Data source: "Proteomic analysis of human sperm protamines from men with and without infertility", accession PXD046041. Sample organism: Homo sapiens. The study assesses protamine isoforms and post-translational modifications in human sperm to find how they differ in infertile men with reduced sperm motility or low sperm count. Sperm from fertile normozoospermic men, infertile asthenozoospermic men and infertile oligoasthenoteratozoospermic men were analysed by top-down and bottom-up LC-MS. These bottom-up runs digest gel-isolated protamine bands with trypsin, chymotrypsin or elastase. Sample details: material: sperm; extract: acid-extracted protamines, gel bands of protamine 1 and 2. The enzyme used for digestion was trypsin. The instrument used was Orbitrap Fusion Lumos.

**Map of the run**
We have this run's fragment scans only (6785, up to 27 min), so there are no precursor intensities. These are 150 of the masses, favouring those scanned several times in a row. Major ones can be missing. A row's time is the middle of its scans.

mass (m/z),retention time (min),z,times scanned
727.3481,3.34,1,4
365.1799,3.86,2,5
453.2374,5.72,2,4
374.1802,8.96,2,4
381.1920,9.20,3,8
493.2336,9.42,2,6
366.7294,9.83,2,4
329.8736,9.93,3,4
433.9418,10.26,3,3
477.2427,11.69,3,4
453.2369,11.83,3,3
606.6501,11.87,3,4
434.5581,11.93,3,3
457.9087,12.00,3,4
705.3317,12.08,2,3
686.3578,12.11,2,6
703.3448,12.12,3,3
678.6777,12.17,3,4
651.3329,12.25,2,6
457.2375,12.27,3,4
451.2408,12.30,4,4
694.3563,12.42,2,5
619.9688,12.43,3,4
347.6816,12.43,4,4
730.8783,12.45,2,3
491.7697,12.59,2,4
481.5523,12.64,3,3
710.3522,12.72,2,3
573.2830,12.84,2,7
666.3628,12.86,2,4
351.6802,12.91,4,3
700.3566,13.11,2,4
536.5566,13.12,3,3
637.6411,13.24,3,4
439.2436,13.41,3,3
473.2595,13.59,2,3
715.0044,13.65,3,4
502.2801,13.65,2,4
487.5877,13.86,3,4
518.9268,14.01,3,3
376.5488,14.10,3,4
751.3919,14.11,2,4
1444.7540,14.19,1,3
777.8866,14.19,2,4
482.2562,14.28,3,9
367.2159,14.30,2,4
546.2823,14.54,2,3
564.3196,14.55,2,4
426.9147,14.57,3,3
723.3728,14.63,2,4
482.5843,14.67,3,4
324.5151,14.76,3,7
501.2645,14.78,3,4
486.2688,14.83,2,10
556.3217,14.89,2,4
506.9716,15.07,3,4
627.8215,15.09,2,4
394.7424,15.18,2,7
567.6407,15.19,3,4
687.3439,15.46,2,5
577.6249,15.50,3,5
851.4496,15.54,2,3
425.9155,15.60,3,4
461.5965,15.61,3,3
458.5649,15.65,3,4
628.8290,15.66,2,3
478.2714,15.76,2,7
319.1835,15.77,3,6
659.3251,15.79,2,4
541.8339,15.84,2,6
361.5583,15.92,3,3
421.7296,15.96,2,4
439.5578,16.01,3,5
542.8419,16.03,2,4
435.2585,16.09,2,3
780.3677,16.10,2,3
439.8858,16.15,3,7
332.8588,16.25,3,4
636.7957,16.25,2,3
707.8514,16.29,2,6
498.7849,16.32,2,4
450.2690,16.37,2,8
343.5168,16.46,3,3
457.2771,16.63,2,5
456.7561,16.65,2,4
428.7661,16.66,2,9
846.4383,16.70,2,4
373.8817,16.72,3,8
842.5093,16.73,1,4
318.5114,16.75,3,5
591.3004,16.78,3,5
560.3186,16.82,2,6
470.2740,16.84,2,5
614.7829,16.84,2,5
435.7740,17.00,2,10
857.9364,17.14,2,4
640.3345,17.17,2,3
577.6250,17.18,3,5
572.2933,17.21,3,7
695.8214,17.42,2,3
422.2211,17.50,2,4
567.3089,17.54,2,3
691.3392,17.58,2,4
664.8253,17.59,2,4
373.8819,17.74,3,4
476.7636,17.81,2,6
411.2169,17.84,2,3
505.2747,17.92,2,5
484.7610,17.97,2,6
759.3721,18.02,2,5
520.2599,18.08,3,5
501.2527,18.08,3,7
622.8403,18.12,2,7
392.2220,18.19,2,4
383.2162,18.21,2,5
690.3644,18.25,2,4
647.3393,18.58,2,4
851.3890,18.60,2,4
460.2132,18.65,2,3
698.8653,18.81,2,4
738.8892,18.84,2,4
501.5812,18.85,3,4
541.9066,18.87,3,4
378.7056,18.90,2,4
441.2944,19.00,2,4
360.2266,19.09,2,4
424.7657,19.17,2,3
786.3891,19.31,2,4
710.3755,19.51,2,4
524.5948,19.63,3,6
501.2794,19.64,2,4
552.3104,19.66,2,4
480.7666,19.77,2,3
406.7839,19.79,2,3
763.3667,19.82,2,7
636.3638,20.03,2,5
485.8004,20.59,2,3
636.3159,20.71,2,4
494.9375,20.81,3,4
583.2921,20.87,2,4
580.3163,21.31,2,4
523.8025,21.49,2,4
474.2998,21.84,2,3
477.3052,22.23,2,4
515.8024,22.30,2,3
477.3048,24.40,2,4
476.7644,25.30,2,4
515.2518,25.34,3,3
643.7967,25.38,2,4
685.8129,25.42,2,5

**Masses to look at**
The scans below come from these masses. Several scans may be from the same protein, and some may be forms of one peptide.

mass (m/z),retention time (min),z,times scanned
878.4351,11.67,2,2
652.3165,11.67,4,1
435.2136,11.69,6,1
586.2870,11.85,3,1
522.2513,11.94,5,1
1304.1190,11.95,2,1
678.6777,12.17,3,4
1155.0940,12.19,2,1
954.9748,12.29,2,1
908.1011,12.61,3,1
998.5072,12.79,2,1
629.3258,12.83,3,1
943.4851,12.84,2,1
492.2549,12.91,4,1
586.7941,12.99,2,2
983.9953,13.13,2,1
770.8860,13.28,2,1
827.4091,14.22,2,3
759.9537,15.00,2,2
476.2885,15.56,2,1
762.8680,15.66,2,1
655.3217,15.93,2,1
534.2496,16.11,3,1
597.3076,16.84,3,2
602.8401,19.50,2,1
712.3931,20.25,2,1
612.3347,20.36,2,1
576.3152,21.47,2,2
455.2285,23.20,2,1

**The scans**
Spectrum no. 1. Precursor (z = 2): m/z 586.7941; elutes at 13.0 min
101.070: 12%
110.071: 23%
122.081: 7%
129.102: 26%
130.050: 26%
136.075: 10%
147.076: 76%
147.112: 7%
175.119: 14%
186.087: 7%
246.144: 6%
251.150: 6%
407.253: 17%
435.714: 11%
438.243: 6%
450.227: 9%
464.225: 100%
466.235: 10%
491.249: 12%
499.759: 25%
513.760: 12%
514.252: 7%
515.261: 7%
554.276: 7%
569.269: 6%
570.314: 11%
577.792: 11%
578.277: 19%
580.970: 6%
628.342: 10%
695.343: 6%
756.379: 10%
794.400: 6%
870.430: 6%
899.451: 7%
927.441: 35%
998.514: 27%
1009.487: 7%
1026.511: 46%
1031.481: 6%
Sequences that fit:
1. RLHYGENGVQ	0.99
Source protein: Semenogelin-1 (SEMG1, P04279)
Identified fragments: 147.076 is y1, 246.144 is y2, 407.253 is b3, 570.314 is b4, 756.379 is b6, 435.714 is b7(2+), 927.441 is b8, 464.225 is b8(2+), 1026.511 is b9, 513.760 is b9(2+), 130.050 is y1-17, 1009.487 is b9-17, 899.451 is a8, 998.514 is a9, 577.792 is p-18(2+), 578.277 is p-17(2+), 251.150 is internal LH, 101.070 is immonium Q, 110.071 is immonium H, 136.075 is immonium Y

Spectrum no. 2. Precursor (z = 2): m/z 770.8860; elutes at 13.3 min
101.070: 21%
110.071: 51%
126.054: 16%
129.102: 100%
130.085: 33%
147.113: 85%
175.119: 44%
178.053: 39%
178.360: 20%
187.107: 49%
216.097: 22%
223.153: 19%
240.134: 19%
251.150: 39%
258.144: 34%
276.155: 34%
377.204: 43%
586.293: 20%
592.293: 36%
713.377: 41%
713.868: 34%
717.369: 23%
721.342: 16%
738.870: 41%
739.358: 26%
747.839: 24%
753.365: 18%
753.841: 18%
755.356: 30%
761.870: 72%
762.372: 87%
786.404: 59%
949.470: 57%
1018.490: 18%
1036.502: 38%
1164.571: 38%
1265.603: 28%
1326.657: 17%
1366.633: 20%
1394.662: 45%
Sequences that fit:
1. DVSQRSIYSQTEK	0.99
Source protein: Semenogelin-1 (SEMG1, P04279)
Identified fragments: 147.113 is y1, 276.155 is y2, 377.204 is y3, 592.293 is y5, 755.356 is y6, 1326.657 is y11, 713.377 is y12(2+), 586.293 is b5, 786.404 is b7, 949.470 is b8, 1036.502 is b9, 1164.571 is b10, 1265.603 is b11, 1394.662 is b12, 129.102 is y1-18, 130.085 is y1-17, 258.144 is y2-18, 1018.490 is b9-18, 187.107 is a2, 761.870 is p-18(2+), 762.372 is p-17(2+), 216.097 is internal SQ, 101.070 is immonium Q

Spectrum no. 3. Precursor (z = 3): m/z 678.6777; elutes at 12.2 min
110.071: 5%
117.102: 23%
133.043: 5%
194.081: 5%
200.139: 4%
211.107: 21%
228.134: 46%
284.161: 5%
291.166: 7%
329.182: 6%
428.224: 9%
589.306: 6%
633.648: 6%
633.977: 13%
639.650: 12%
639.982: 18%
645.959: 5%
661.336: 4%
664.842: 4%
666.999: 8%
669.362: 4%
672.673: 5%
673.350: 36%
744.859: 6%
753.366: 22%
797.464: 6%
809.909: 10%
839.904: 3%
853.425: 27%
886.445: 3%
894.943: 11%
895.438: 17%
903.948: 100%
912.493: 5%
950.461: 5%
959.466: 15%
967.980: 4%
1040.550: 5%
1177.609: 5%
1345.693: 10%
Sequences that fit:
1. VQTSLC[+57.0215]PAHQDKLQHGSK	0.99
Source protein: Semenogelin-1 (SEMG1, P04279)
Identified fragments: 291.166 is y3, 428.224 is y4, 669.362 is y6, 797.464 is y7, 912.493 is y8, 1040.550 is y9, 1177.609 is y10, 589.306 is y10(2+), 1345.693 is y12, 673.350 is y12(2+), 753.366 is y13(2+), 809.909 is y14(2+), 853.425 is y15(2+), 903.948 is y16(2+), 967.980 is y17(2+), 228.134 is b2, 329.182 is b3, 664.842 is y12-17(2+), 744.859 is y13-17(2+), 894.943 is y16-18(2+), 895.438 is y16-17(2+), 959.466 is y17-17(2+), 211.107 is b2-17, 200.139 is a2, 672.673 is p-18(3+), 110.071 is immonium H, 133.043 is immonium C(cam)

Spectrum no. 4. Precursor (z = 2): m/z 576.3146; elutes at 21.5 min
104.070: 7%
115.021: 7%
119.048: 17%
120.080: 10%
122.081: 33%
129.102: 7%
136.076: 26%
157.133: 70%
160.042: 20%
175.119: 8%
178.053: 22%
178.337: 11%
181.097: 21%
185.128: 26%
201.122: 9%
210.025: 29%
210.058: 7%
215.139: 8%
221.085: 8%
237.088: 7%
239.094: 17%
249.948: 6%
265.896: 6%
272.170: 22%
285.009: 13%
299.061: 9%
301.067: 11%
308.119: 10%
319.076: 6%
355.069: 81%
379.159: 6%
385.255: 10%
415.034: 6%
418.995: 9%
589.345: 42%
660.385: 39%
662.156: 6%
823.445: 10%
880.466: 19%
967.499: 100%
Sequences that fit:
1. AISGYAGFIPR	0.99
Source protein: Ciliary microtubule inner protein 2A (CIMIP2A, Q6J272)
Identified fragments: 175.119 is y1, 272.170 is y2, 385.255 is y3, 589.345 is y5, 660.385 is y6, 823.445 is y7, 967.499 is y9, 185.128 is b2, 157.133 is a2, 201.122 is internal IS, 379.159 is internal SGYA, 120.080 is immonium F, 136.076 is immonium Y

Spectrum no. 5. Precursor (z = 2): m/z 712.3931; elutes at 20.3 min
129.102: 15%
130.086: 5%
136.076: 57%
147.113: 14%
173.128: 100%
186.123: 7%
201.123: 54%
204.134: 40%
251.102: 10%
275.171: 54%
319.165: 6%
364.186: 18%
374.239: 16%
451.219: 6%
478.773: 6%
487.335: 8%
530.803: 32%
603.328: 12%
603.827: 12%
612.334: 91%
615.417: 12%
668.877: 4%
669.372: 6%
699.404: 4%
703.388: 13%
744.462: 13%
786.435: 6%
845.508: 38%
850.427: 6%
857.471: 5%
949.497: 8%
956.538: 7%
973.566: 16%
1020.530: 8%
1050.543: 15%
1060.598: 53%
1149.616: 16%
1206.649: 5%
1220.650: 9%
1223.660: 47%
Sequences that fit:
1. SIYSQTEKLVAGK	0.99
Source protein: Semenogelin-1 (SEMG1, P04279)
Identified fragments: 147.113 is y1, 204.134 is y2, 275.171 is y3, 374.239 is y4, 615.417 is y6, 744.462 is y7, 845.508 is y8, 973.566 is y9, 1060.598 is y10, 530.803 is y10(2+), 1223.660 is y11, 612.334 is y11(2+), 668.877 is y12(2+), 201.123 is b2, 364.186 is b3, 451.219 is b4, 1050.543 is b9, 1149.616 is b10, 1220.650 is b11, 129.102 is y1-18, 130.086 is y1-17, 186.123 is y2-18, 956.538 is y9-17, 478.773 is y9-17(2+), 603.328 is y11-18(2+), 603.827 is y11-17(2+), 173.128 is a2, 703.388 is p-18(2+), 251.102 is internal YS, 136.076 is immonium Y, 669.372 is y12(2+)+i

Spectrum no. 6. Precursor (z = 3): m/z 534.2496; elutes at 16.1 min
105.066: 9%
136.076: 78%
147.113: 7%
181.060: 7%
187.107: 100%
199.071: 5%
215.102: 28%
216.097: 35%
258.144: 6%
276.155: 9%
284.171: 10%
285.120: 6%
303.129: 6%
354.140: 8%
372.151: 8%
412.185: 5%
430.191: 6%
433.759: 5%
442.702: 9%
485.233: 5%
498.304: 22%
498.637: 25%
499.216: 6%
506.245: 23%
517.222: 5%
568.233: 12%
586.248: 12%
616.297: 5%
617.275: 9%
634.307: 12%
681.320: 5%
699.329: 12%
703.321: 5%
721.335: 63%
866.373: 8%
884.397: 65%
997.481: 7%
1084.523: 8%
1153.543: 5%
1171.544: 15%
Sequences that fit:
1. DVSQSSIYSQTEEK	0.99
Source protein: Semenogelin-1 (SEMG1, P04279)
Identified fragments: 147.113 is y1, 276.155 is y2, 506.245 is y4, 634.307 is y5, 721.335 is y6, 884.397 is y7, 442.702 is y7(2+), 997.481 is y8, 1084.523 is y9, 1171.544 is y10, 215.102 is b2, 430.191 is b4, 517.222 is b5, 258.144 is y2-18, 616.297 is y5-18, 617.275 is y5-17, 703.321 is y6-18, 1153.543 is y10-18, 412.185 is b4-18, 499.216 is b5-18, 586.248 is b6-18, 699.329 is b7-18, 187.107 is a2, 216.097 is internal SQ, 285.120 is internal SQS-18, 303.129 is internal SQS, 136.076 is immonium Y

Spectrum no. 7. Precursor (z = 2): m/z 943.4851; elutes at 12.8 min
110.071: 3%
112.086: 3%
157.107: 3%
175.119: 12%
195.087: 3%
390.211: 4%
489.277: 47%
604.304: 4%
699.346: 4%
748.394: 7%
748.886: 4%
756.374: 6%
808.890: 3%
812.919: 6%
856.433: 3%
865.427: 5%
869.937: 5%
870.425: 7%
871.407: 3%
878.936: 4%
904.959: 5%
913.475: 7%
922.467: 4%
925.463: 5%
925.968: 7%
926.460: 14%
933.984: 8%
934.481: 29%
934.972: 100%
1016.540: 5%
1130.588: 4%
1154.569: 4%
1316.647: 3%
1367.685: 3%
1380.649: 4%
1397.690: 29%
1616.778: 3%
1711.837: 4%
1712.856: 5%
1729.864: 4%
Sequences that fit:
1. RLHYGENGVQKDVSQR	0.99
Source protein: Semenogelin-1 (SEMG1, P04279)
Identified fragments: 175.119 is y1, 390.211 is y3, 489.277 is y4, 604.304 is y5, 1016.540 is y9, 1130.588 is y10, 1316.647 is y12, 1616.778 is y14, 808.890 is y14(2+), 1729.864 is y15, 865.427 is y15(2+), 756.374 is b6, 870.425 is b7, 1154.569 is b10, 1397.690 is b12, 699.346 is b12(2+), 748.886 is b13(2+), 1711.837 is b15, 856.433 is b15(2+), 157.107 is y1-18, 1712.856 is y15-17, 1380.649 is b12-17, 934.481 is p-18(2+), 934.972 is p-17(2+), 110.071 is immonium H, 112.086 is immonium R-17

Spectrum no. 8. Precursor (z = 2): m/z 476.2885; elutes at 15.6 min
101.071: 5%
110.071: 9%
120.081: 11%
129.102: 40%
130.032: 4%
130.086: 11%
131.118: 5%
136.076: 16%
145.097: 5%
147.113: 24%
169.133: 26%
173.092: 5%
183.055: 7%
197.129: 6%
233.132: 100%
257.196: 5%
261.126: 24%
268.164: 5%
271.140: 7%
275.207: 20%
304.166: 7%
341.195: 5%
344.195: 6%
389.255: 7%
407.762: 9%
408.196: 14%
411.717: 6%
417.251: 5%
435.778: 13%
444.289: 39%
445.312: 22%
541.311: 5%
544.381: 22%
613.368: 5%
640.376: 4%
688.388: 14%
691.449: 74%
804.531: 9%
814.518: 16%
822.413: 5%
Sequences that fit:
1. M[+15.9949]IFVGIKK	0.99
Source protein: Cytochrome c (CYCS, P99999)
Identified fragments: 147.113 is y1, 275.207 is y2, 445.312 is y4, 544.381 is y5, 691.449 is y6, 804.531 is y7, 261.126 is b2, 408.196 is b3, 129.102 is y1-18, 130.086 is y1-17, 257.196 is y2-18, 197.129 is b2-64, 344.195 is b3-64, 613.368 is b6-64, 233.132 is a2, 444.289 is p-64(2+), 304.166 is internal FVG, 417.251 is internal IFVG, 120.081 is immonium F

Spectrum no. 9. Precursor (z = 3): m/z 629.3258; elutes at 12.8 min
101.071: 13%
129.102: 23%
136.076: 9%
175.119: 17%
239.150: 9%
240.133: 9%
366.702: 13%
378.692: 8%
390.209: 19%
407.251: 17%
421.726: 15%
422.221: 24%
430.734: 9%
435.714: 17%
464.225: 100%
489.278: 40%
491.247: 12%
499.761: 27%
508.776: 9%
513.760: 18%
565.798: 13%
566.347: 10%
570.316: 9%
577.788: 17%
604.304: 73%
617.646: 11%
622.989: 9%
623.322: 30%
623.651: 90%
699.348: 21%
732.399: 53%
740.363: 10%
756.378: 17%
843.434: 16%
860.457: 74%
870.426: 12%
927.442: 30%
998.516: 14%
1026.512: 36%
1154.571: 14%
Same neutral mass as scan 7, at another charge and at about the same time. Shared peaks include scan 7's b6, b7, b10, b12(2+), y1, y3, y4 and y5.
Sequences that fit:
1. RLHYGENGVQKDVSQR	0.99
Source protein: Semenogelin-1 (SEMG1, P04279)
Identified fragments: 175.119 is y1, 390.209 is y3, 489.278 is y4, 604.304 is y5, 732.399 is y6, 366.702 is y6(2+), 860.457 is y7, 430.734 is y7(2+), 508.776 is y9(2+), 565.798 is y10(2+), 740.363 is y13(2+), 407.251 is b3, 570.316 is b4, 756.378 is b6, 378.692 is b6(2+), 870.426 is b7, 435.714 is b7(2+), 927.442 is b8, 464.225 is b8(2+), 1026.512 is b9, 513.760 is b9(2+), 1154.571 is b10, 577.788 is b10(2+), 699.348 is b12(2+), 843.434 is y7-17, 421.726 is y7-18(2+), 422.221 is y7-17(2+), 998.516 is a9, 623.322 is p-18(3+), 623.651 is p-17(3+), 101.071 is immonium Q, 136.076 is immonium Y

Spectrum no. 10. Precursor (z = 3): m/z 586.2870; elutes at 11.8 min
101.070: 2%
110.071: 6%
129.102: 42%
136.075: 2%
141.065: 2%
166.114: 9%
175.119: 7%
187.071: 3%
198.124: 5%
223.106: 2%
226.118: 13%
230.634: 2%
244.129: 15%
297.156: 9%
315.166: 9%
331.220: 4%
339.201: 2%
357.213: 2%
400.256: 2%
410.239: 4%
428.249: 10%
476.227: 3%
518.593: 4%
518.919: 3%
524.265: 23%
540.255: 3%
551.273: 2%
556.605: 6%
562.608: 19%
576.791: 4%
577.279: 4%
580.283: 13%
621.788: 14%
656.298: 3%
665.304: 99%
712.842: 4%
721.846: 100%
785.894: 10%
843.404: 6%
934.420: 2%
Sequences that fit:
1. AN[+0.9840]KISYQSSSTEERR	0.99
Source protein: Semenogelin-1 (SEMG1, P04279)
Identified fragments: 175.119 is y1, 331.220 is y2, 166.114 is y2(2+), 230.634 is y3(2+), 476.227 is y8(2+), 540.255 is y9(2+), 621.788 is y10(2+), 665.304 is y11(2+), 721.846 is y12(2+), 785.894 is y13(2+), 524.265 is y13(3+), 843.404 is y14(2+), 562.608 is y14(3+), 187.071 is b2, 315.166 is b3, 428.249 is b4, 934.420 is y8-17, 656.298 is y11-18(2+), 712.842 is y12-18(2+), 297.156 is b3-18, 410.239 is b4-18, 400.256 is a4, 580.283 is p-18(3+), 244.129 is internal N[+0.9840]K, 357.213 is internal N[+0.9840]KI, 101.070 is immonium Q, 136.075 is immonium Y

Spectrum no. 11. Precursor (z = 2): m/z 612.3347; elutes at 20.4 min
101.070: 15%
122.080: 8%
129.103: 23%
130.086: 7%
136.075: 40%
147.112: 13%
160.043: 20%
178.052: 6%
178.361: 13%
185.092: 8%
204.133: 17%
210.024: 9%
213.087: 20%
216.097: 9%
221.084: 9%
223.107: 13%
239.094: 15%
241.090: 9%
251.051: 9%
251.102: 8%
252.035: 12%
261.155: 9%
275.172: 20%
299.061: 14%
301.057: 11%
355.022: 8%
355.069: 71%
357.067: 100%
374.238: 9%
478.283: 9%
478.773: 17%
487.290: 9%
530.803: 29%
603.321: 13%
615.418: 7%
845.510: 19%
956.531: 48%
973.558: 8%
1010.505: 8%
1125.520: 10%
Relative to scan 5, the neutral mass is about 200.12 Da lighter. Recurring here: that scan's y1, y2, y3, y4, y6, y8, y9 and y10(2+). Moved by the same mass: that scan's b4 to 251.102 (b2 here).
Sequences that fit:
1. YSQTEKLVAGK	0.99
Source protein: Semenogelin-1 (SEMG1, P04279)
Identified fragments: 147.112 is y1, 204.133 is y2, 275.172 is y3, 374.238 is y4, 615.418 is y6, 845.510 is y8, 973.558 is y9, 487.290 is y9(2+), 530.803 is y10(2+), 251.102 is b2, 129.103 is y1-18, 130.086 is y1-17, 956.531 is y9-17, 478.283 is y9-18(2+), 478.773 is y9-17(2+), 223.107 is a2, 603.321 is p-18(2+), 216.097 is internal SQ, 101.070 is immonium Q, 136.075 is immonium Y

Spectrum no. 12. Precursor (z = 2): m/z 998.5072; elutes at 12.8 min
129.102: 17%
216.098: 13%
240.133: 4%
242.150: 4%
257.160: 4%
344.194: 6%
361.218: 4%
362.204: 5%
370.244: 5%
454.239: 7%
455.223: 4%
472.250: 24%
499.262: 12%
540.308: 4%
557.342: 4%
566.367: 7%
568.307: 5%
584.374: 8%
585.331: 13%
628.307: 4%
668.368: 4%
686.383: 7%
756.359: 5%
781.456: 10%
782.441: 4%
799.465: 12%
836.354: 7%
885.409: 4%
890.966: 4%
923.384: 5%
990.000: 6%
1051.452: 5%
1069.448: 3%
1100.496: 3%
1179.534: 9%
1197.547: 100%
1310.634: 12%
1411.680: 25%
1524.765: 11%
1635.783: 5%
Sequences that fit:
1. SQKQITIPSQEQEHSQK	0.99
Source protein: Semenogelin-1 (SEMG1, P04279)
Identified fragments: 362.204 is y3, 499.262 is y4, 628.307 is y5, 756.359 is y6, 885.409 is y7, 1100.496 is y9, 1197.547 is y10, 1310.634 is y11, 1411.680 is y12, 1524.765 is y13, 890.966 is y15(2+), 216.098 is b2, 344.194 is b3, 472.250 is b4, 585.331 is b5, 686.383 is b6, 799.465 is b7, 129.102 is y1-18, 257.160 is y2-18, 1179.534 is y10-18, 1635.783 is y14-17, 454.239 is b4-18, 455.223 is b4-17, 568.307 is b5-17, 668.368 is b6-18, 781.456 is b7-18, 782.441 is b7-17, 557.342 is a5, 990.000 is p-17(2+), 242.150 is internal QI, 370.244 is internal KQI

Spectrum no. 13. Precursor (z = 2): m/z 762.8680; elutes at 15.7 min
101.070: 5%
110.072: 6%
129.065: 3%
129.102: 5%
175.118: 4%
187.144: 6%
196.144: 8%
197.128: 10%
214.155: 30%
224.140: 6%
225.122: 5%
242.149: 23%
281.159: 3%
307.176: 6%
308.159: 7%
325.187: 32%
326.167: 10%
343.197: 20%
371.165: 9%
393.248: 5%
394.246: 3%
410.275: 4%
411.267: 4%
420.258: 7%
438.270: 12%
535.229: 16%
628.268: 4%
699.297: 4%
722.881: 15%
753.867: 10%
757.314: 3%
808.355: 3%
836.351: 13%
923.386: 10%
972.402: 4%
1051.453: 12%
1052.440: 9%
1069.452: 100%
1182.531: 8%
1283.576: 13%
Sequences that fit:
1. QITIPSQEQEHSQ	0.99
Source protein: Semenogelin-1 (SEMG1, P04279)
Identified fragments: 371.165 is y3, 628.268 is y5, 757.314 is y6, 972.402 is y8, 1069.452 is y9, 535.229 is y9(2+), 1182.531 is y10, 1283.576 is y11, 242.149 is b2, 343.197 is b3, 129.065 is y1-18, 1051.453 is y9-18, 1052.440 is y9-17, 224.140 is b2-18, 225.122 is b2-17, 325.187 is b3-18, 326.167 is b3-17, 438.270 is b4-18, 101.070 is a1, 214.155 is a2, 753.867 is p-18(2+), 699.297 is internal PSQEQE, 110.072 is immonium H

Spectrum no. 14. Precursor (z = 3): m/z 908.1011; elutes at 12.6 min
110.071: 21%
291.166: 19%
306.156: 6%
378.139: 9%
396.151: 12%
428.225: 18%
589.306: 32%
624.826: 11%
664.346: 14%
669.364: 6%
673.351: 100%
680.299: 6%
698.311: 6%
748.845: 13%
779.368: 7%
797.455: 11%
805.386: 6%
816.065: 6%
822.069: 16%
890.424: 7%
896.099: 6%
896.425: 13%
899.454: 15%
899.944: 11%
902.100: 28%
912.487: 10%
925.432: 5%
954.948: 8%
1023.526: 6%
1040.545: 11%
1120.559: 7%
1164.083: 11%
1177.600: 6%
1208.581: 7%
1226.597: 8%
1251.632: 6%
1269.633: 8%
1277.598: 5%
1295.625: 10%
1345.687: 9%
Relative to scan 3, the neutral mass is about 688.27 Da heavier. The peaks in common include scan 3's y6, y7, y8, y9, y10, y10(2+), y12 and y12(2+).
Sequences that fit:
1. EEHSSKVQTSLC[+47.9847]PAHQDKLQHGSK	0.90
Source protein: Semenogelin-1 (SEMG1, P04279)
Identified fragments: 291.166 is y3, 428.225 is y4, 669.364 is y6, 797.455 is y7, 912.487 is y8, 1040.545 is y9, 1177.600 is y10, 589.306 is y10(2+), 624.826 is y11(2+), 1345.687 is y12, 673.351 is y12(2+), 748.845 is y13(2+), 805.386 is y14(2+), 1120.559 is y20(2+), 1164.083 is y21(2+), 822.069 is y22(3+), 396.151 is b3, 698.311 is b6, 925.432 is b8, 1226.597 is b11, 1023.526 is y9-17, 664.346 is y12-18(2+), 890.424 is y16-18(2+), 954.948 is y17-17(2+), 378.139 is b3-18, 680.299 is b6-18, 779.368 is b7-18, 1208.581 is b11-18, 902.100 is p-18(3+), 306.156 is internal PAH, 110.071 is immonium H

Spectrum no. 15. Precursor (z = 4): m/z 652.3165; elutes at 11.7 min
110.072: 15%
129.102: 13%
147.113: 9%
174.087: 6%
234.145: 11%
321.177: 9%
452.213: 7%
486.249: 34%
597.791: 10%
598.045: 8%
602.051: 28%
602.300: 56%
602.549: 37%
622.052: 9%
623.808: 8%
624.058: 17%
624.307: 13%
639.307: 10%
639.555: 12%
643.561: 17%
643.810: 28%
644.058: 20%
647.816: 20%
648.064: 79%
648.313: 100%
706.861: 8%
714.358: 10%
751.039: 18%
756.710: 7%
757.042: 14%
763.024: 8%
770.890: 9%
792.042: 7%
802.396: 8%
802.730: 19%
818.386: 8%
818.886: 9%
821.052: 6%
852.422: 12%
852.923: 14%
Sequences that fit:
1. NSHQNKGHYQNVVEVREEHSSK	0.90
Source protein: Semenogelin-1 (SEMG1, P04279)
Identified fragments: 147.113 is y1, 234.145 is y2, 321.177 is y3, 486.249 is y8(2+), 706.861 is y12(2+), 770.890 is y13(2+), 852.422 is y14(2+), 756.710 is y19(3+), 802.396 is y20(3+), 602.051 is y20(4+), 623.808 is y21(4+), 452.213 is b8(2+), 818.386 is b14(2+), 129.102 is y1-18, 174.087 is a2, 647.816 is p-18(4+), 648.064 is p-17(4+), 110.072 is immonium H, 602.300 is y20(4+)+i, 602.549 is y20(4+)+2i, 624.058 is y21(4+)+i, 624.307 is y21(4+)+2i, 648.313 is p-17(4+)+i, 757.042 is y19(3+)+i, 802.730 is y20(3+)+i, 818.886 is b14(2+)+i, 852.923 is y14(2+)+i

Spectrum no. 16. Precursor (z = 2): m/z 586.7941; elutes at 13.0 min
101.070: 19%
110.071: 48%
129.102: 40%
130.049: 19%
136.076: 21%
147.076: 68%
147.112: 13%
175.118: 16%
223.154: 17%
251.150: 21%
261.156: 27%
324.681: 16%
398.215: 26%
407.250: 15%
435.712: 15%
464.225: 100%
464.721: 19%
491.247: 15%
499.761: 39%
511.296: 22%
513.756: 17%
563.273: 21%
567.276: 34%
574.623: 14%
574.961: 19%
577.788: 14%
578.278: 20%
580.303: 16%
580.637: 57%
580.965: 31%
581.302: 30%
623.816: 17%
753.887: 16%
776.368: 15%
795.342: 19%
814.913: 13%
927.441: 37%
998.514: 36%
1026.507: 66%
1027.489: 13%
The same precursor as scan 1 and at about the same time. The peaks in common include that scan's b3, b7(2+), b8, b8(2+), b9, b9(2+) and y1.
Sequences that fit:
1. RLHYGENGVQ	0.55
Source protein: Semenogelin-1 (SEMG1, P04279), if the peptide is right
Identified fragments: 147.076 is y1, 407.250 is b3, 435.712 is b7(2+), 927.441 is b8, 464.225 is b8(2+), 1026.507 is b9, 513.756 is b9(2+), 130.049 is y1-17, 998.514 is a9, 577.788 is p-18(2+), 578.278 is p-17(2+), 223.154 is internal LH-28, 251.150 is internal LH, 101.070 is immonium Q, 110.071 is immonium H, 136.076 is immonium Y

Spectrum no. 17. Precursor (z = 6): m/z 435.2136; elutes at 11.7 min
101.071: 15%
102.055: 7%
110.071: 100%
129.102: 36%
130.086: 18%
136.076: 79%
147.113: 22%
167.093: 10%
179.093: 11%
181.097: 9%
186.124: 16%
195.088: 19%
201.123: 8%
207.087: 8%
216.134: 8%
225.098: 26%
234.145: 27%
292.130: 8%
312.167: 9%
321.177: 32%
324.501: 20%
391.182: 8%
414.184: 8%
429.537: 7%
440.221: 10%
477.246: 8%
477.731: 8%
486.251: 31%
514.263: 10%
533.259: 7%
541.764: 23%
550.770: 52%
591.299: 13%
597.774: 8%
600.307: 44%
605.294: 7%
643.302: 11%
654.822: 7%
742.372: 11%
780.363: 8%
The same neutral mass as scan 15, at another charge and at about the same time. Shared peaks include scan 15's y1, y2, y3 and y8(2+).
Sequences that fit:
1. NSHQNKGHYQNVVEVREEHSSK	0.90
Source protein: Semenogelin-1 (SEMG1, P04279)
Identified fragments: 147.113 is y1, 234.145 is y2, 321.177 is y3, 486.251 is y8(2+), 324.501 is y8(3+), 550.770 is y9(2+), 600.307 is y10(2+), 514.263 is y13(3+), 597.774 is b10(2+), 129.102 is y1-18, 130.086 is y1-17, 216.134 is y2-18, 440.221 is y4-18, 477.246 is y8-18(2+), 477.731 is y8-17(2+), 541.764 is y9-18(2+), 591.299 is y10-18(2+), 225.098 is b4-18(2+), 167.093 is internal GH-28, 186.124 is internal KG, 195.088 is internal GH, 292.130 is internal YQ, 101.071 is immonium Q, 102.055 is immonium E, 110.071 is immonium H, 136.076 is immonium Y

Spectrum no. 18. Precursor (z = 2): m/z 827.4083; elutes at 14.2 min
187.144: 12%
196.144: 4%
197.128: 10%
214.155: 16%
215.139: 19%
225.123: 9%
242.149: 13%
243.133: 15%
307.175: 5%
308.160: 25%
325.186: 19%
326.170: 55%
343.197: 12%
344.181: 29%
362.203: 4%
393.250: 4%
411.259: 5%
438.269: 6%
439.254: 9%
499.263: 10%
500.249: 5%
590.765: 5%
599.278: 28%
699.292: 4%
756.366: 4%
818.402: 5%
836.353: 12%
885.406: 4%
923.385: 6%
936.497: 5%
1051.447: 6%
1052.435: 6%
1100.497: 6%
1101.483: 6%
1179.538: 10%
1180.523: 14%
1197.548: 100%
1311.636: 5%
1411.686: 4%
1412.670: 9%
Compared with scan 12, the neutral mass is about 342.20 Da lighter. The peaks in common include that scan's y3, y4, y6, y7, y9, y10 and y12. Moved by the same mass: that scan's b5 to 243.133 (b2 here), b6 to 344.181 (b3 here).
Sequences that fit:
1. Q[+0.9840]ITIPSQEQEHSQK	0.50
2. QITIPSQEQEHSQK picked at isotope +1	0.30
The extra dalton could be deamidation or an isotope peak.
Source protein: Semenogelin-1 (SEMG1, P04279), if the peptide is right
Identified fragments for the first candidate: 362.203 is y3, 499.263 is y4, 756.366 is y6, 885.406 is y7, 1100.497 is y9, 1197.548 is y10, 599.278 is y10(2+), 1411.686 is y12, 243.133 is b2, 344.181 is b3, 1179.538 is y10-18, 1180.523 is y10-17, 590.765 is y10-17(2+), 225.123 is b2-18, 326.170 is b3-18, 439.254 is b4-18, 215.139 is a2, 818.402 is p-18(2+), 699.292 is internal PSQEQE

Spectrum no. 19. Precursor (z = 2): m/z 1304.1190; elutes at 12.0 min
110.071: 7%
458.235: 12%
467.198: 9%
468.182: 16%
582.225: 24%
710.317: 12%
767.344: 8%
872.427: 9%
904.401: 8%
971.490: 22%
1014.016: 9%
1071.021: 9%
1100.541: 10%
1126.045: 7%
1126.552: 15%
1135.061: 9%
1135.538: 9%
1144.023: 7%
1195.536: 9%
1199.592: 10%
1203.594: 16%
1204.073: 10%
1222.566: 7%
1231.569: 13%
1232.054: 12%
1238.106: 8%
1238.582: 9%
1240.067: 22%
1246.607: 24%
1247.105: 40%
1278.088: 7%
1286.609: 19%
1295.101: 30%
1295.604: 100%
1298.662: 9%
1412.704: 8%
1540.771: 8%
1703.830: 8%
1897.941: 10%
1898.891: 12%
Sequences that fit:
1. NSHQN[+0.9840]KGHYQNVVEVREEHSSK	0.85
2. N[+0.9840]SHQNKGHYQNVVEVREEHSSK	0.05
3. NSHQ[+0.9840]NKGHYQNVVEVREEHSSK	0.05
Same sequence; the site is what is uncertain.
Source protein: Semenogelin-1 (SEMG1, P04279)
Identified fragments for the first candidate: 458.235 is y4, 872.427 is y7, 971.490 is y8, 1100.541 is y9, 1199.592 is y10, 1298.662 is y11, 1412.704 is y12, 1540.771 is y13, 1703.830 is y14, 1897.941 is y16, 1071.021 is y18(2+), 1135.061 is y19(2+), 1203.594 is y20(2+), 1247.105 is y21(2+), 467.198 is b4, 582.225 is b5, 710.317 is b6, 767.344 is b7, 904.401 is b8, 1195.536 is b10, 1144.023 is b19(2+), 1126.045 is y19-18(2+), 1126.552 is y19-17(2+), 1238.106 is y21-18(2+), 1238.582 is y21-17(2+), 1135.538 is b19-17(2+), 1222.566 is b21-17(2+), 1295.101 is p-18(2+), 1295.604 is p-17(2+), 468.182 is internal SHQN[+0.9840], 110.071 is immonium H

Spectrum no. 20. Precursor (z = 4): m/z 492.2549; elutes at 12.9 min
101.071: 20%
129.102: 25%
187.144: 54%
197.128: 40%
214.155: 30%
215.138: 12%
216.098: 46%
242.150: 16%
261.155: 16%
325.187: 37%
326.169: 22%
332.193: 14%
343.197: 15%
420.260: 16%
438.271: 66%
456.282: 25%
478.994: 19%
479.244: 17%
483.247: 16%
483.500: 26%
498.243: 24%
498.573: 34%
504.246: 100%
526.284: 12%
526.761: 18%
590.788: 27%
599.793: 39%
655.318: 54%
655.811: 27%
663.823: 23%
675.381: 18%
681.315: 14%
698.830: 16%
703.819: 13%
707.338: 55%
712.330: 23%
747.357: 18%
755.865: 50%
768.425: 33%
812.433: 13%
Compared with scan 13, the neutral mass is about 441.27 Da heavier. The peaks in common include that scan's b2 and b3. Shifted by that mass, divided by the ion's charge: scan 13's y3 to 812.433 (y7 here), y9(2+) to 755.865 (y13(2+) here).
Sequences that fit:
1. QITIPSQEQEHSQKANK	0.99
Source protein: Semenogelin-1 (SEMG1, P04279)
Identified fragments: 261.155 is y2, 332.193 is y3, 675.381 is y6, 812.433 is y7, 599.793 is y10(2+), 663.823 is y11(2+), 707.338 is y12(2+), 755.865 is y13(2+), 504.246 is y13(3+), 242.150 is b2, 343.197 is b3, 456.282 is b4, 768.425 is b7, 129.102 is y1-18, 526.761 is y9-17(2+), 590.788 is y10-18(2+), 698.830 is y12-17(2+), 747.357 is y13-17(2+), 325.187 is b3-18, 326.169 is b3-17, 438.271 is b4-18, 681.315 is b12-17(2+), 101.071 is a1, 214.155 is a2, 187.144 is internal IT-28, 197.128 is internal IT-18, 215.138 is internal IT, 216.098 is internal SQ

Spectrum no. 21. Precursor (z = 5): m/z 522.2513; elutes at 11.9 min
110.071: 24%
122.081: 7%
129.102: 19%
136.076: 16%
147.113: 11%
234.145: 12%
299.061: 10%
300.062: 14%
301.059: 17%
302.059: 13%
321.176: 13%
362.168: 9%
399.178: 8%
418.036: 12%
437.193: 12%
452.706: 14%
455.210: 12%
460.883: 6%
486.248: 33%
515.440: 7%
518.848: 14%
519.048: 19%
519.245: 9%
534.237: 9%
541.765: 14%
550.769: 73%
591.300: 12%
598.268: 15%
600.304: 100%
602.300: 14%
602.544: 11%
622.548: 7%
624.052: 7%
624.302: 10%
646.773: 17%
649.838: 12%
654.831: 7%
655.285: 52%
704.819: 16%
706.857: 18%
Sequences that fit:
1. N[+0.9840]SHQNKGHYQNVVEVREEHSSK	0.45
2. NSHQN[+0.9840]KGHYQNVVEVREEHSSK	0.25
3. NSHQ[+0.9840]NKGHYQNVVEVREEHSSK	0.15
Same sequence; the site is what is uncertain.
Source protein: Semenogelin-1 (SEMG1, P04279)
Identified fragments for the first candidate: 147.113 is y1, 234.145 is y2, 321.176 is y3, 486.248 is y8(2+), 550.769 is y9(2+), 600.304 is y10(2+), 649.838 is y11(2+), 706.857 is y12(2+), 452.706 is b8(2+), 534.237 is b9(2+), 598.268 is b10(2+), 399.178 is b10(3+), 655.285 is b11(2+), 437.193 is b11(3+), 704.819 is b12(2+), 129.102 is y1-18, 541.765 is y9-18(2+), 591.300 is y10-18(2+), 646.773 is b11-17(2+), 518.848 is p-17(5+), 110.071 is immonium H, 136.076 is immonium Y, 519.048 is p-17(5+)+i, 519.245 is p-17(5+)+2i

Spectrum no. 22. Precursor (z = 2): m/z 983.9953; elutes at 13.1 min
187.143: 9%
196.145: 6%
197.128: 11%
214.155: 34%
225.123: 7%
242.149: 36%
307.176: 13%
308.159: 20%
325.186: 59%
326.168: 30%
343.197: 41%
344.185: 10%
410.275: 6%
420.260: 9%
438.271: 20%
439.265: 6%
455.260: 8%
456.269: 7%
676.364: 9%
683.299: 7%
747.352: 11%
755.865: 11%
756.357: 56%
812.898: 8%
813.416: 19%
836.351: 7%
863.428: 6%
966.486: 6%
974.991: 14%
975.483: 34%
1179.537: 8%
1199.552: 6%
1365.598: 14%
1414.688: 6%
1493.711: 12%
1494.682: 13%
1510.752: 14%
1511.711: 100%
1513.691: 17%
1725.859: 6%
Compared with scan 20, the neutral mass is about 0.99 Da heavier. Shared peaks include scan 20's b2 and b3. Shifted by that mass, divided by the ion's charge: that scan's y6 to 676.364, y7 to 813.416, y13(2+) to 756.357.
Sequences that fit:
1. QITIPSQEQEHSQKAN[+0.9840]K	0.50
2. QITIPSQEQEHSQ[+0.9840]KANK	0.30
Same sequence; the site is what is uncertain.
Source protein: Semenogelin-1 (SEMG1, P04279)
Identified fragments for the first candidate: 676.364 is y6, 813.416 is y7, 1199.552 is y10, 1511.711 is y13, 756.357 is y13(2+), 812.898 is y14(2+), 1725.859 is y15, 863.428 is y15(2+), 242.149 is b2, 343.197 is b3, 1493.711 is y13-18, 1494.682 is y13-17, 747.352 is y13-18(2+), 225.123 is b2-17, 325.186 is b3-18, 326.168 is b3-17, 438.271 is b4-18, 214.155 is a2, 974.991 is p-18(2+), 975.483 is p-17(2+)

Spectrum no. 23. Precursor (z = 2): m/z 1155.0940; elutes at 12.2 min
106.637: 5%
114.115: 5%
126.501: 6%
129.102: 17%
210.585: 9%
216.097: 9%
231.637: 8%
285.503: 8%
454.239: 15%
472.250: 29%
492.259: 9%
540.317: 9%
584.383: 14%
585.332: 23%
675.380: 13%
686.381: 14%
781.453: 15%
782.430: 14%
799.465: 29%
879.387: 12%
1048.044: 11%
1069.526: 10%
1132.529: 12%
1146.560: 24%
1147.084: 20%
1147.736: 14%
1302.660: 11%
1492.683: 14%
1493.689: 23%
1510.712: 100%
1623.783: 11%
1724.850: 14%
Relative to scan 12, this peptide measures about 313.17 Da heavier. Shared peaks include scan 12's b2, b4, b5, b6 and b7. Moved by the same mass: that scan's y3 to 675.380 (y6 here), y6 to 1069.526 (y9 here), y10 to 1510.712 (y13 here), y12 to 1724.850 (y15 here).
Sequences that fit:
1. SQKQITIPSQEQEHSQKANK	0.90
Source protein: Semenogelin-1 (SEMG1, P04279)
Identified fragments: 675.380 is y6, 1069.526 is y9, 1510.712 is y13, 1724.850 is y15, 216.097 is b2, 472.250 is b4, 585.332 is b5, 686.381 is b6, 799.465 is b7, 129.102 is y1-18, 1493.689 is y13-17, 454.239 is b4-18, 781.453 is b7-18

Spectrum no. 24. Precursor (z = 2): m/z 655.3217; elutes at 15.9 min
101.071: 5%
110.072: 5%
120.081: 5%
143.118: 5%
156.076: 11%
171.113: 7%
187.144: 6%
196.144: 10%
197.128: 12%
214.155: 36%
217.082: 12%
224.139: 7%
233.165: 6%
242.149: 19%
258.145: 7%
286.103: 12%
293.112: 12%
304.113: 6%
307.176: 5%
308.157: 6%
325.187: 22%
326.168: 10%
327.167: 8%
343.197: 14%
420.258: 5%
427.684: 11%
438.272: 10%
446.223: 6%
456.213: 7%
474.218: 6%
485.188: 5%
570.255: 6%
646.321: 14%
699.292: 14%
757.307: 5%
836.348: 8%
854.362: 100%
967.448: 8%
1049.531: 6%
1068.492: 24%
Against scan 13, this peptide measures about 215.09 Da lighter. Shared peaks include that scan's b2 and b3. Moved by the same mass, divided by the ion's charge: scan 13's y3 to 156.076 (y1 here), y8 to 757.307 (y6 here), y9 to 854.362 (y7 here), y9(2+) to 427.684 (y7(2+) here), y10 to 967.448 (y8 here).
Sequences that fit:
1. QITIPSQEQEH	0.99
Source protein: Semenogelin-1 (SEMG1, P04279)
Identified fragments: 156.076 is y1, 757.307 is y6, 854.362 is y7, 427.684 is y7(2+), 967.448 is y8, 1068.492 is y9, 242.149 is b2, 343.197 is b3, 836.348 is y7-18, 224.139 is b2-18, 325.187 is b3-18, 326.168 is b3-17, 438.272 is b4-18, 101.071 is a1, 214.155 is a2, 646.321 is p-18(2+), 699.292 is internal PSQEQE, 110.072 is immonium H

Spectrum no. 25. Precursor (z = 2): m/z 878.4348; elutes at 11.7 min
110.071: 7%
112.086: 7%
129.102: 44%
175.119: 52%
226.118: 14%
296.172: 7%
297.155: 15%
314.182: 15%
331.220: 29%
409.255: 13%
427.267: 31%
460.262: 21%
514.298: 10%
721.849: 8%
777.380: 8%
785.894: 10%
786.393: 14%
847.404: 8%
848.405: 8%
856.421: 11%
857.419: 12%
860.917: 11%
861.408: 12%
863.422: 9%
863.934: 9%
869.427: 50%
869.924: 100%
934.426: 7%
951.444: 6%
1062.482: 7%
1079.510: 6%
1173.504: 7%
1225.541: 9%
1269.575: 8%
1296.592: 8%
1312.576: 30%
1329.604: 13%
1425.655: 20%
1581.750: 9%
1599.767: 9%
Against scan 10, the neutral mass is about 0.98 Da lighter. Shared peaks include that scan's y1, y2, y12(2+) and y13(2+). Shifted by that mass: scan 10's b3 to 314.182, b4 to 427.267.
Sequences that fit:
1. ANKISYQSSSTEERR	0.99
Source protein: Semenogelin-1 (SEMG1, P04279)
Identified fragments: 175.119 is y1, 331.220 is y2, 460.262 is y3, 777.380 is y6, 951.444 is y8, 1079.510 is y9, 1329.604 is y11, 721.849 is y12(2+), 785.894 is y13(2+), 314.182 is b3, 427.267 is b4, 514.298 is b5, 1296.592 is b12, 1425.655 is b13, 1581.750 is b14, 934.426 is y8-17, 1062.482 is y9-17, 1225.541 is y10-17, 1312.576 is y11-17, 296.172 is b3-18, 297.155 is b3-17, 409.255 is b4-18, 869.427 is p-18(2+), 869.924 is p-17(2+), 112.086 is immonium R-17, 786.393 is y13(2+)+i

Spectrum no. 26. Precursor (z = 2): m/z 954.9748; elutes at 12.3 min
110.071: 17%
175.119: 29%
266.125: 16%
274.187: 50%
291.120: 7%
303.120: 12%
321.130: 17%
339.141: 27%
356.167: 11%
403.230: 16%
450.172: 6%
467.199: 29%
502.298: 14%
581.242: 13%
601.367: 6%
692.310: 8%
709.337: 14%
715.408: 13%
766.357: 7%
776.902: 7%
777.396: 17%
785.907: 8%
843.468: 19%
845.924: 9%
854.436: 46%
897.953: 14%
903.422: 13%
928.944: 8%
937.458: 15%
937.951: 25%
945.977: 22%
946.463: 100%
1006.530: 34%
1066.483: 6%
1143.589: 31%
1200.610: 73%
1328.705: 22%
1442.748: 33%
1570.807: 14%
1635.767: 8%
Compared with scan 19, the neutral mass is about 698.29 Da lighter. Shared peaks include scan 19's b4. Moved by the same mass, divided by the ion's charge: scan 19's y19(2+) to 785.907 (y13(2+) here), y20(2+) to 854.436 (y14(2+) here), y21(2+) to 897.953 (y15(2+) here).
Sequences that fit:
1. NSHQNKGHYQNVVEVR	0.99
Source protein: Semenogelin-1 (SEMG1, P04279)
Identified fragments: 175.119 is y1, 274.187 is y2, 403.230 is y3, 502.298 is y4, 601.367 is y5, 715.408 is y6, 843.468 is y7, 1006.530 is y8, 1143.589 is y9, 1200.610 is y10, 1328.705 is y11, 1442.748 is y12, 1570.807 is y13, 785.907 is y13(2+), 854.436 is y14(2+), 897.953 is y15(2+), 339.141 is b3, 467.199 is b4, 581.242 is b5, 709.337 is b6, 766.357 is b7, 903.422 is b8, 1066.483 is b9, 1635.767 is b14, 776.902 is y13-18(2+), 777.396 is y13-17(2+), 845.924 is y14-17(2+), 321.130 is b3-18, 450.172 is b4-17, 692.310 is b6-17, 945.977 is p-18(2+), 946.463 is p-17(2+), 266.125 is internal HQ, 110.071 is immonium H

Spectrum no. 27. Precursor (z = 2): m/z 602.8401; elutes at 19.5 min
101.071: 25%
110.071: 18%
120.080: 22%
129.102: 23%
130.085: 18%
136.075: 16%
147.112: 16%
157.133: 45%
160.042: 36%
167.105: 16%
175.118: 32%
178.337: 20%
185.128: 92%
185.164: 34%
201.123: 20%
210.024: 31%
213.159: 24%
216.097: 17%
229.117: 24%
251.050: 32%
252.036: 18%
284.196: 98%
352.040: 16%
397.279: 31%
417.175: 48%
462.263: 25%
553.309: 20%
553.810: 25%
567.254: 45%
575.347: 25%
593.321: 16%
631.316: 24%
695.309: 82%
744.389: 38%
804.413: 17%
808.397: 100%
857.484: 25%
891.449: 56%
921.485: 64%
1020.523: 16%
Sequences that fit:
1. ALVLLQSM[+15.9949]ASR	0.99
Source protein: Coiled-coil domain-containing protein 27 (CCDC27, Q2M243)
Identified fragments: 175.118 is y1, 567.254 is y5, 695.309 is y6, 808.397 is y7, 921.485 is y8, 185.128 is b2, 284.196 is b3, 397.279 is b4, 631.316 is y6-64, 857.484 is y8-64, 157.133 is a2, 185.164 is internal LV-28, 213.159 is internal LV, 216.097 is internal QS, 101.071 is immonium Q

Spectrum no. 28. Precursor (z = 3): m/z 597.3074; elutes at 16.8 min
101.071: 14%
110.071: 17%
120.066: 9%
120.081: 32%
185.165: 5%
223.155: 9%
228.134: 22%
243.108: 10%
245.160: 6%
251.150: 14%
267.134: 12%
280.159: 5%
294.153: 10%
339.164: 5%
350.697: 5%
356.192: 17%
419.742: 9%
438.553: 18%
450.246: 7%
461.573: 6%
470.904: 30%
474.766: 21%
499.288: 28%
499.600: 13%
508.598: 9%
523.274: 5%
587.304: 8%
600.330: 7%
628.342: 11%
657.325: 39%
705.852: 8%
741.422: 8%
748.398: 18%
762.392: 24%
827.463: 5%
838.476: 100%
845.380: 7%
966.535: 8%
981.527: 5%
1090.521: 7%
Sequences that fit:
1. HLAQHLNNDRNPLFT	0.99
Source protein: Semenogelin-1 (SEMG1, P04279)
Identified fragments: 120.066 is y1, 267.134 is y2, 1090.521 is y9, 251.150 is b2, 450.246 is b4, 587.304 is b5, 294.153 is b5(2+), 350.697 is b6(2+), 657.325 is b11(2+), 705.852 is b12(2+), 762.392 is b13(2+), 223.155 is a2, 101.071 is immonium Q, 110.071 is immonium H, 120.081 is immonium F

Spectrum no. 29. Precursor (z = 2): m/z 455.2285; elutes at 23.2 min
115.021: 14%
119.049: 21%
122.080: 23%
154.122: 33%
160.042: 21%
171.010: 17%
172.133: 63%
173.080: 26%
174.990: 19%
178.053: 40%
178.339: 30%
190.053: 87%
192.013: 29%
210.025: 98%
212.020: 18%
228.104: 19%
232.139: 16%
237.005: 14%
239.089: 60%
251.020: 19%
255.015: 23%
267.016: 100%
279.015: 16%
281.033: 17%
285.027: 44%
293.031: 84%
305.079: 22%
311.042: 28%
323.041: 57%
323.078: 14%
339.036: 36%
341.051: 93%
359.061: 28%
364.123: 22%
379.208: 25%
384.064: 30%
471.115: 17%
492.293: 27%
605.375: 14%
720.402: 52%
Sequences that fit:
1. [+42.0106]-M[+15.9949]DIIFGR	0.50
2. [+42.0106]-M[+15.9949]DLLFGR	0.50
Leucine and isoleucine cannot be told apart here.
Source protein: Beta,beta-carotene 15,15'-dioxygenase (BCO1, Q9HAY6) (or a close relative)
Identified fragments for the first candidate: 232.139 is y2, 379.208 is y3, 492.293 is y4, 605.375 is y5, 720.402 is y6, 190.053 is b1, 305.079 is b2

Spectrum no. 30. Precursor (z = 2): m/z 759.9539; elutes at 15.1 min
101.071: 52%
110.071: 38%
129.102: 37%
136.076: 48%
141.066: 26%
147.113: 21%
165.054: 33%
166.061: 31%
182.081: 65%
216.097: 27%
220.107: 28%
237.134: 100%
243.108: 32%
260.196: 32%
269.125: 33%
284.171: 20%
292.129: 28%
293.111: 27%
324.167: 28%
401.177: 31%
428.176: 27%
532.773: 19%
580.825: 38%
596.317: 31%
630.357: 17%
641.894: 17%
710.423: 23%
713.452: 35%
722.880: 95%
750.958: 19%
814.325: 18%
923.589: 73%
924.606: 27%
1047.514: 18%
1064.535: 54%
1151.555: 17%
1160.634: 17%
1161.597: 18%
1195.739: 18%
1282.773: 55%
Sequences that fit:
1. VHSSGKPIPASVVLK	0.99
Source protein: A-kinase anchor protein 4 (AKAP4, Q5JQC9)
Identified fragments: 147.113 is y1, 260.196 is y2, 713.452 is y7, 923.589 is y9, 1195.739 is y12, 1282.773 is y13, 641.894 is y13(2+), 710.423 is y14(2+), 237.134 is b2, 324.167 is b3, 596.317 is b6, 1160.634 is b12, 580.825 is b12(2+), 630.357 is b13(2+), 129.102 is y1-18, 750.958 is p-18(2+), 110.071 is immonium H

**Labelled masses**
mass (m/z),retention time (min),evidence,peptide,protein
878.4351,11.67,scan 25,ANKISYQSSSTEERR,SEMG1
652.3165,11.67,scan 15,NSHQNKGHYQNVVEVREEHSSK,SEMG1
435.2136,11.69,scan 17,NSHQNKGHYQNVVEVREEHSSK,SEMG1
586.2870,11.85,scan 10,AN[+0.9840]KISYQSSSTEERR,SEMG1
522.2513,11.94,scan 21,N[+0.9840]SHQNKGHYQNVVEVREEHSSK (site uncertain),SEMG1
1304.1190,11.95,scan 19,NSHQN[+0.9840]KGHYQNVVEVREEHSSK (site uncertain),SEMG1
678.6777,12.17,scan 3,VQTSLC[+57.0215]PAHQDKLQHGSK,SEMG1
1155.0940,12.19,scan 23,SQKQITIPSQEQEHSQKANK,SEMG1
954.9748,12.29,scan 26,NSHQNKGHYQNVVEVR,SEMG1
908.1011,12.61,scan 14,EEHSSKVQTSLC[+47.9847]PAHQDKLQHGSK,SEMG1
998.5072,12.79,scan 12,SQKQITIPSQEQEHSQK,SEMG1
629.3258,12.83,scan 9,RLHYGENGVQKDVSQR,SEMG1
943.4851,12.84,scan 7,RLHYGENGVQKDVSQR,SEMG1
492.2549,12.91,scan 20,QITIPSQEQEHSQKANK,SEMG1
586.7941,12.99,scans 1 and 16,RLHYGENGVQ,SEMG1
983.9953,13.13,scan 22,QITIPSQEQEHSQKAN[+0.9840]K (site uncertain),SEMG1
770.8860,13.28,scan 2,DVSQRSIYSQTEK,SEMG1
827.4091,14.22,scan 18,Q[+0.9840]ITIPSQEQEHSQK (uncertain),"SEMG1, if the peptide is right"
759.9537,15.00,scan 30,VHSSGKPIPASVVLK,AKAP4
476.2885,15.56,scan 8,M[+15.9949]IFVGIKK,CYCS
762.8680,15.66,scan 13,QITIPSQEQEHSQ,SEMG1
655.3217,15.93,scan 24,QITIPSQEQEH,SEMG1
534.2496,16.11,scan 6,DVSQSSIYSQTEEK,SEMG1
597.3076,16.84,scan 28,HLAQHLNNDRNPLFT,SEMG1
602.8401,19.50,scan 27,ALVLLQSM[+15.9949]ASR,CCDC27
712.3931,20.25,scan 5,SIYSQTEKLVAGK,SEMG1
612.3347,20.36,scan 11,YSQTEKLVAGK,SEMG1
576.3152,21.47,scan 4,AISGYAGFIPR,CIMIP2A
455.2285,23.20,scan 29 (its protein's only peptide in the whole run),[+42.0106]-M[+15.9949]DIIFGR (I or L uncertain),BCO1 (or a close relative) (rests on one peptide)

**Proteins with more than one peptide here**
- Scans 1, 2, 3, 5, 6, 7, 9, 10, 11, 12, 13, 14, 15, 17, 19, 20, 21, 22, 23, 24, 25, 26 and 28: 17 peptides of Semenogelin-1 (SEMG1, P04279). These scans cover residues 212-251, 283-306, 308-321, 326-345, 357-385 and 448-462 of its 462 residues. Scans 16 and 18 may belong here too.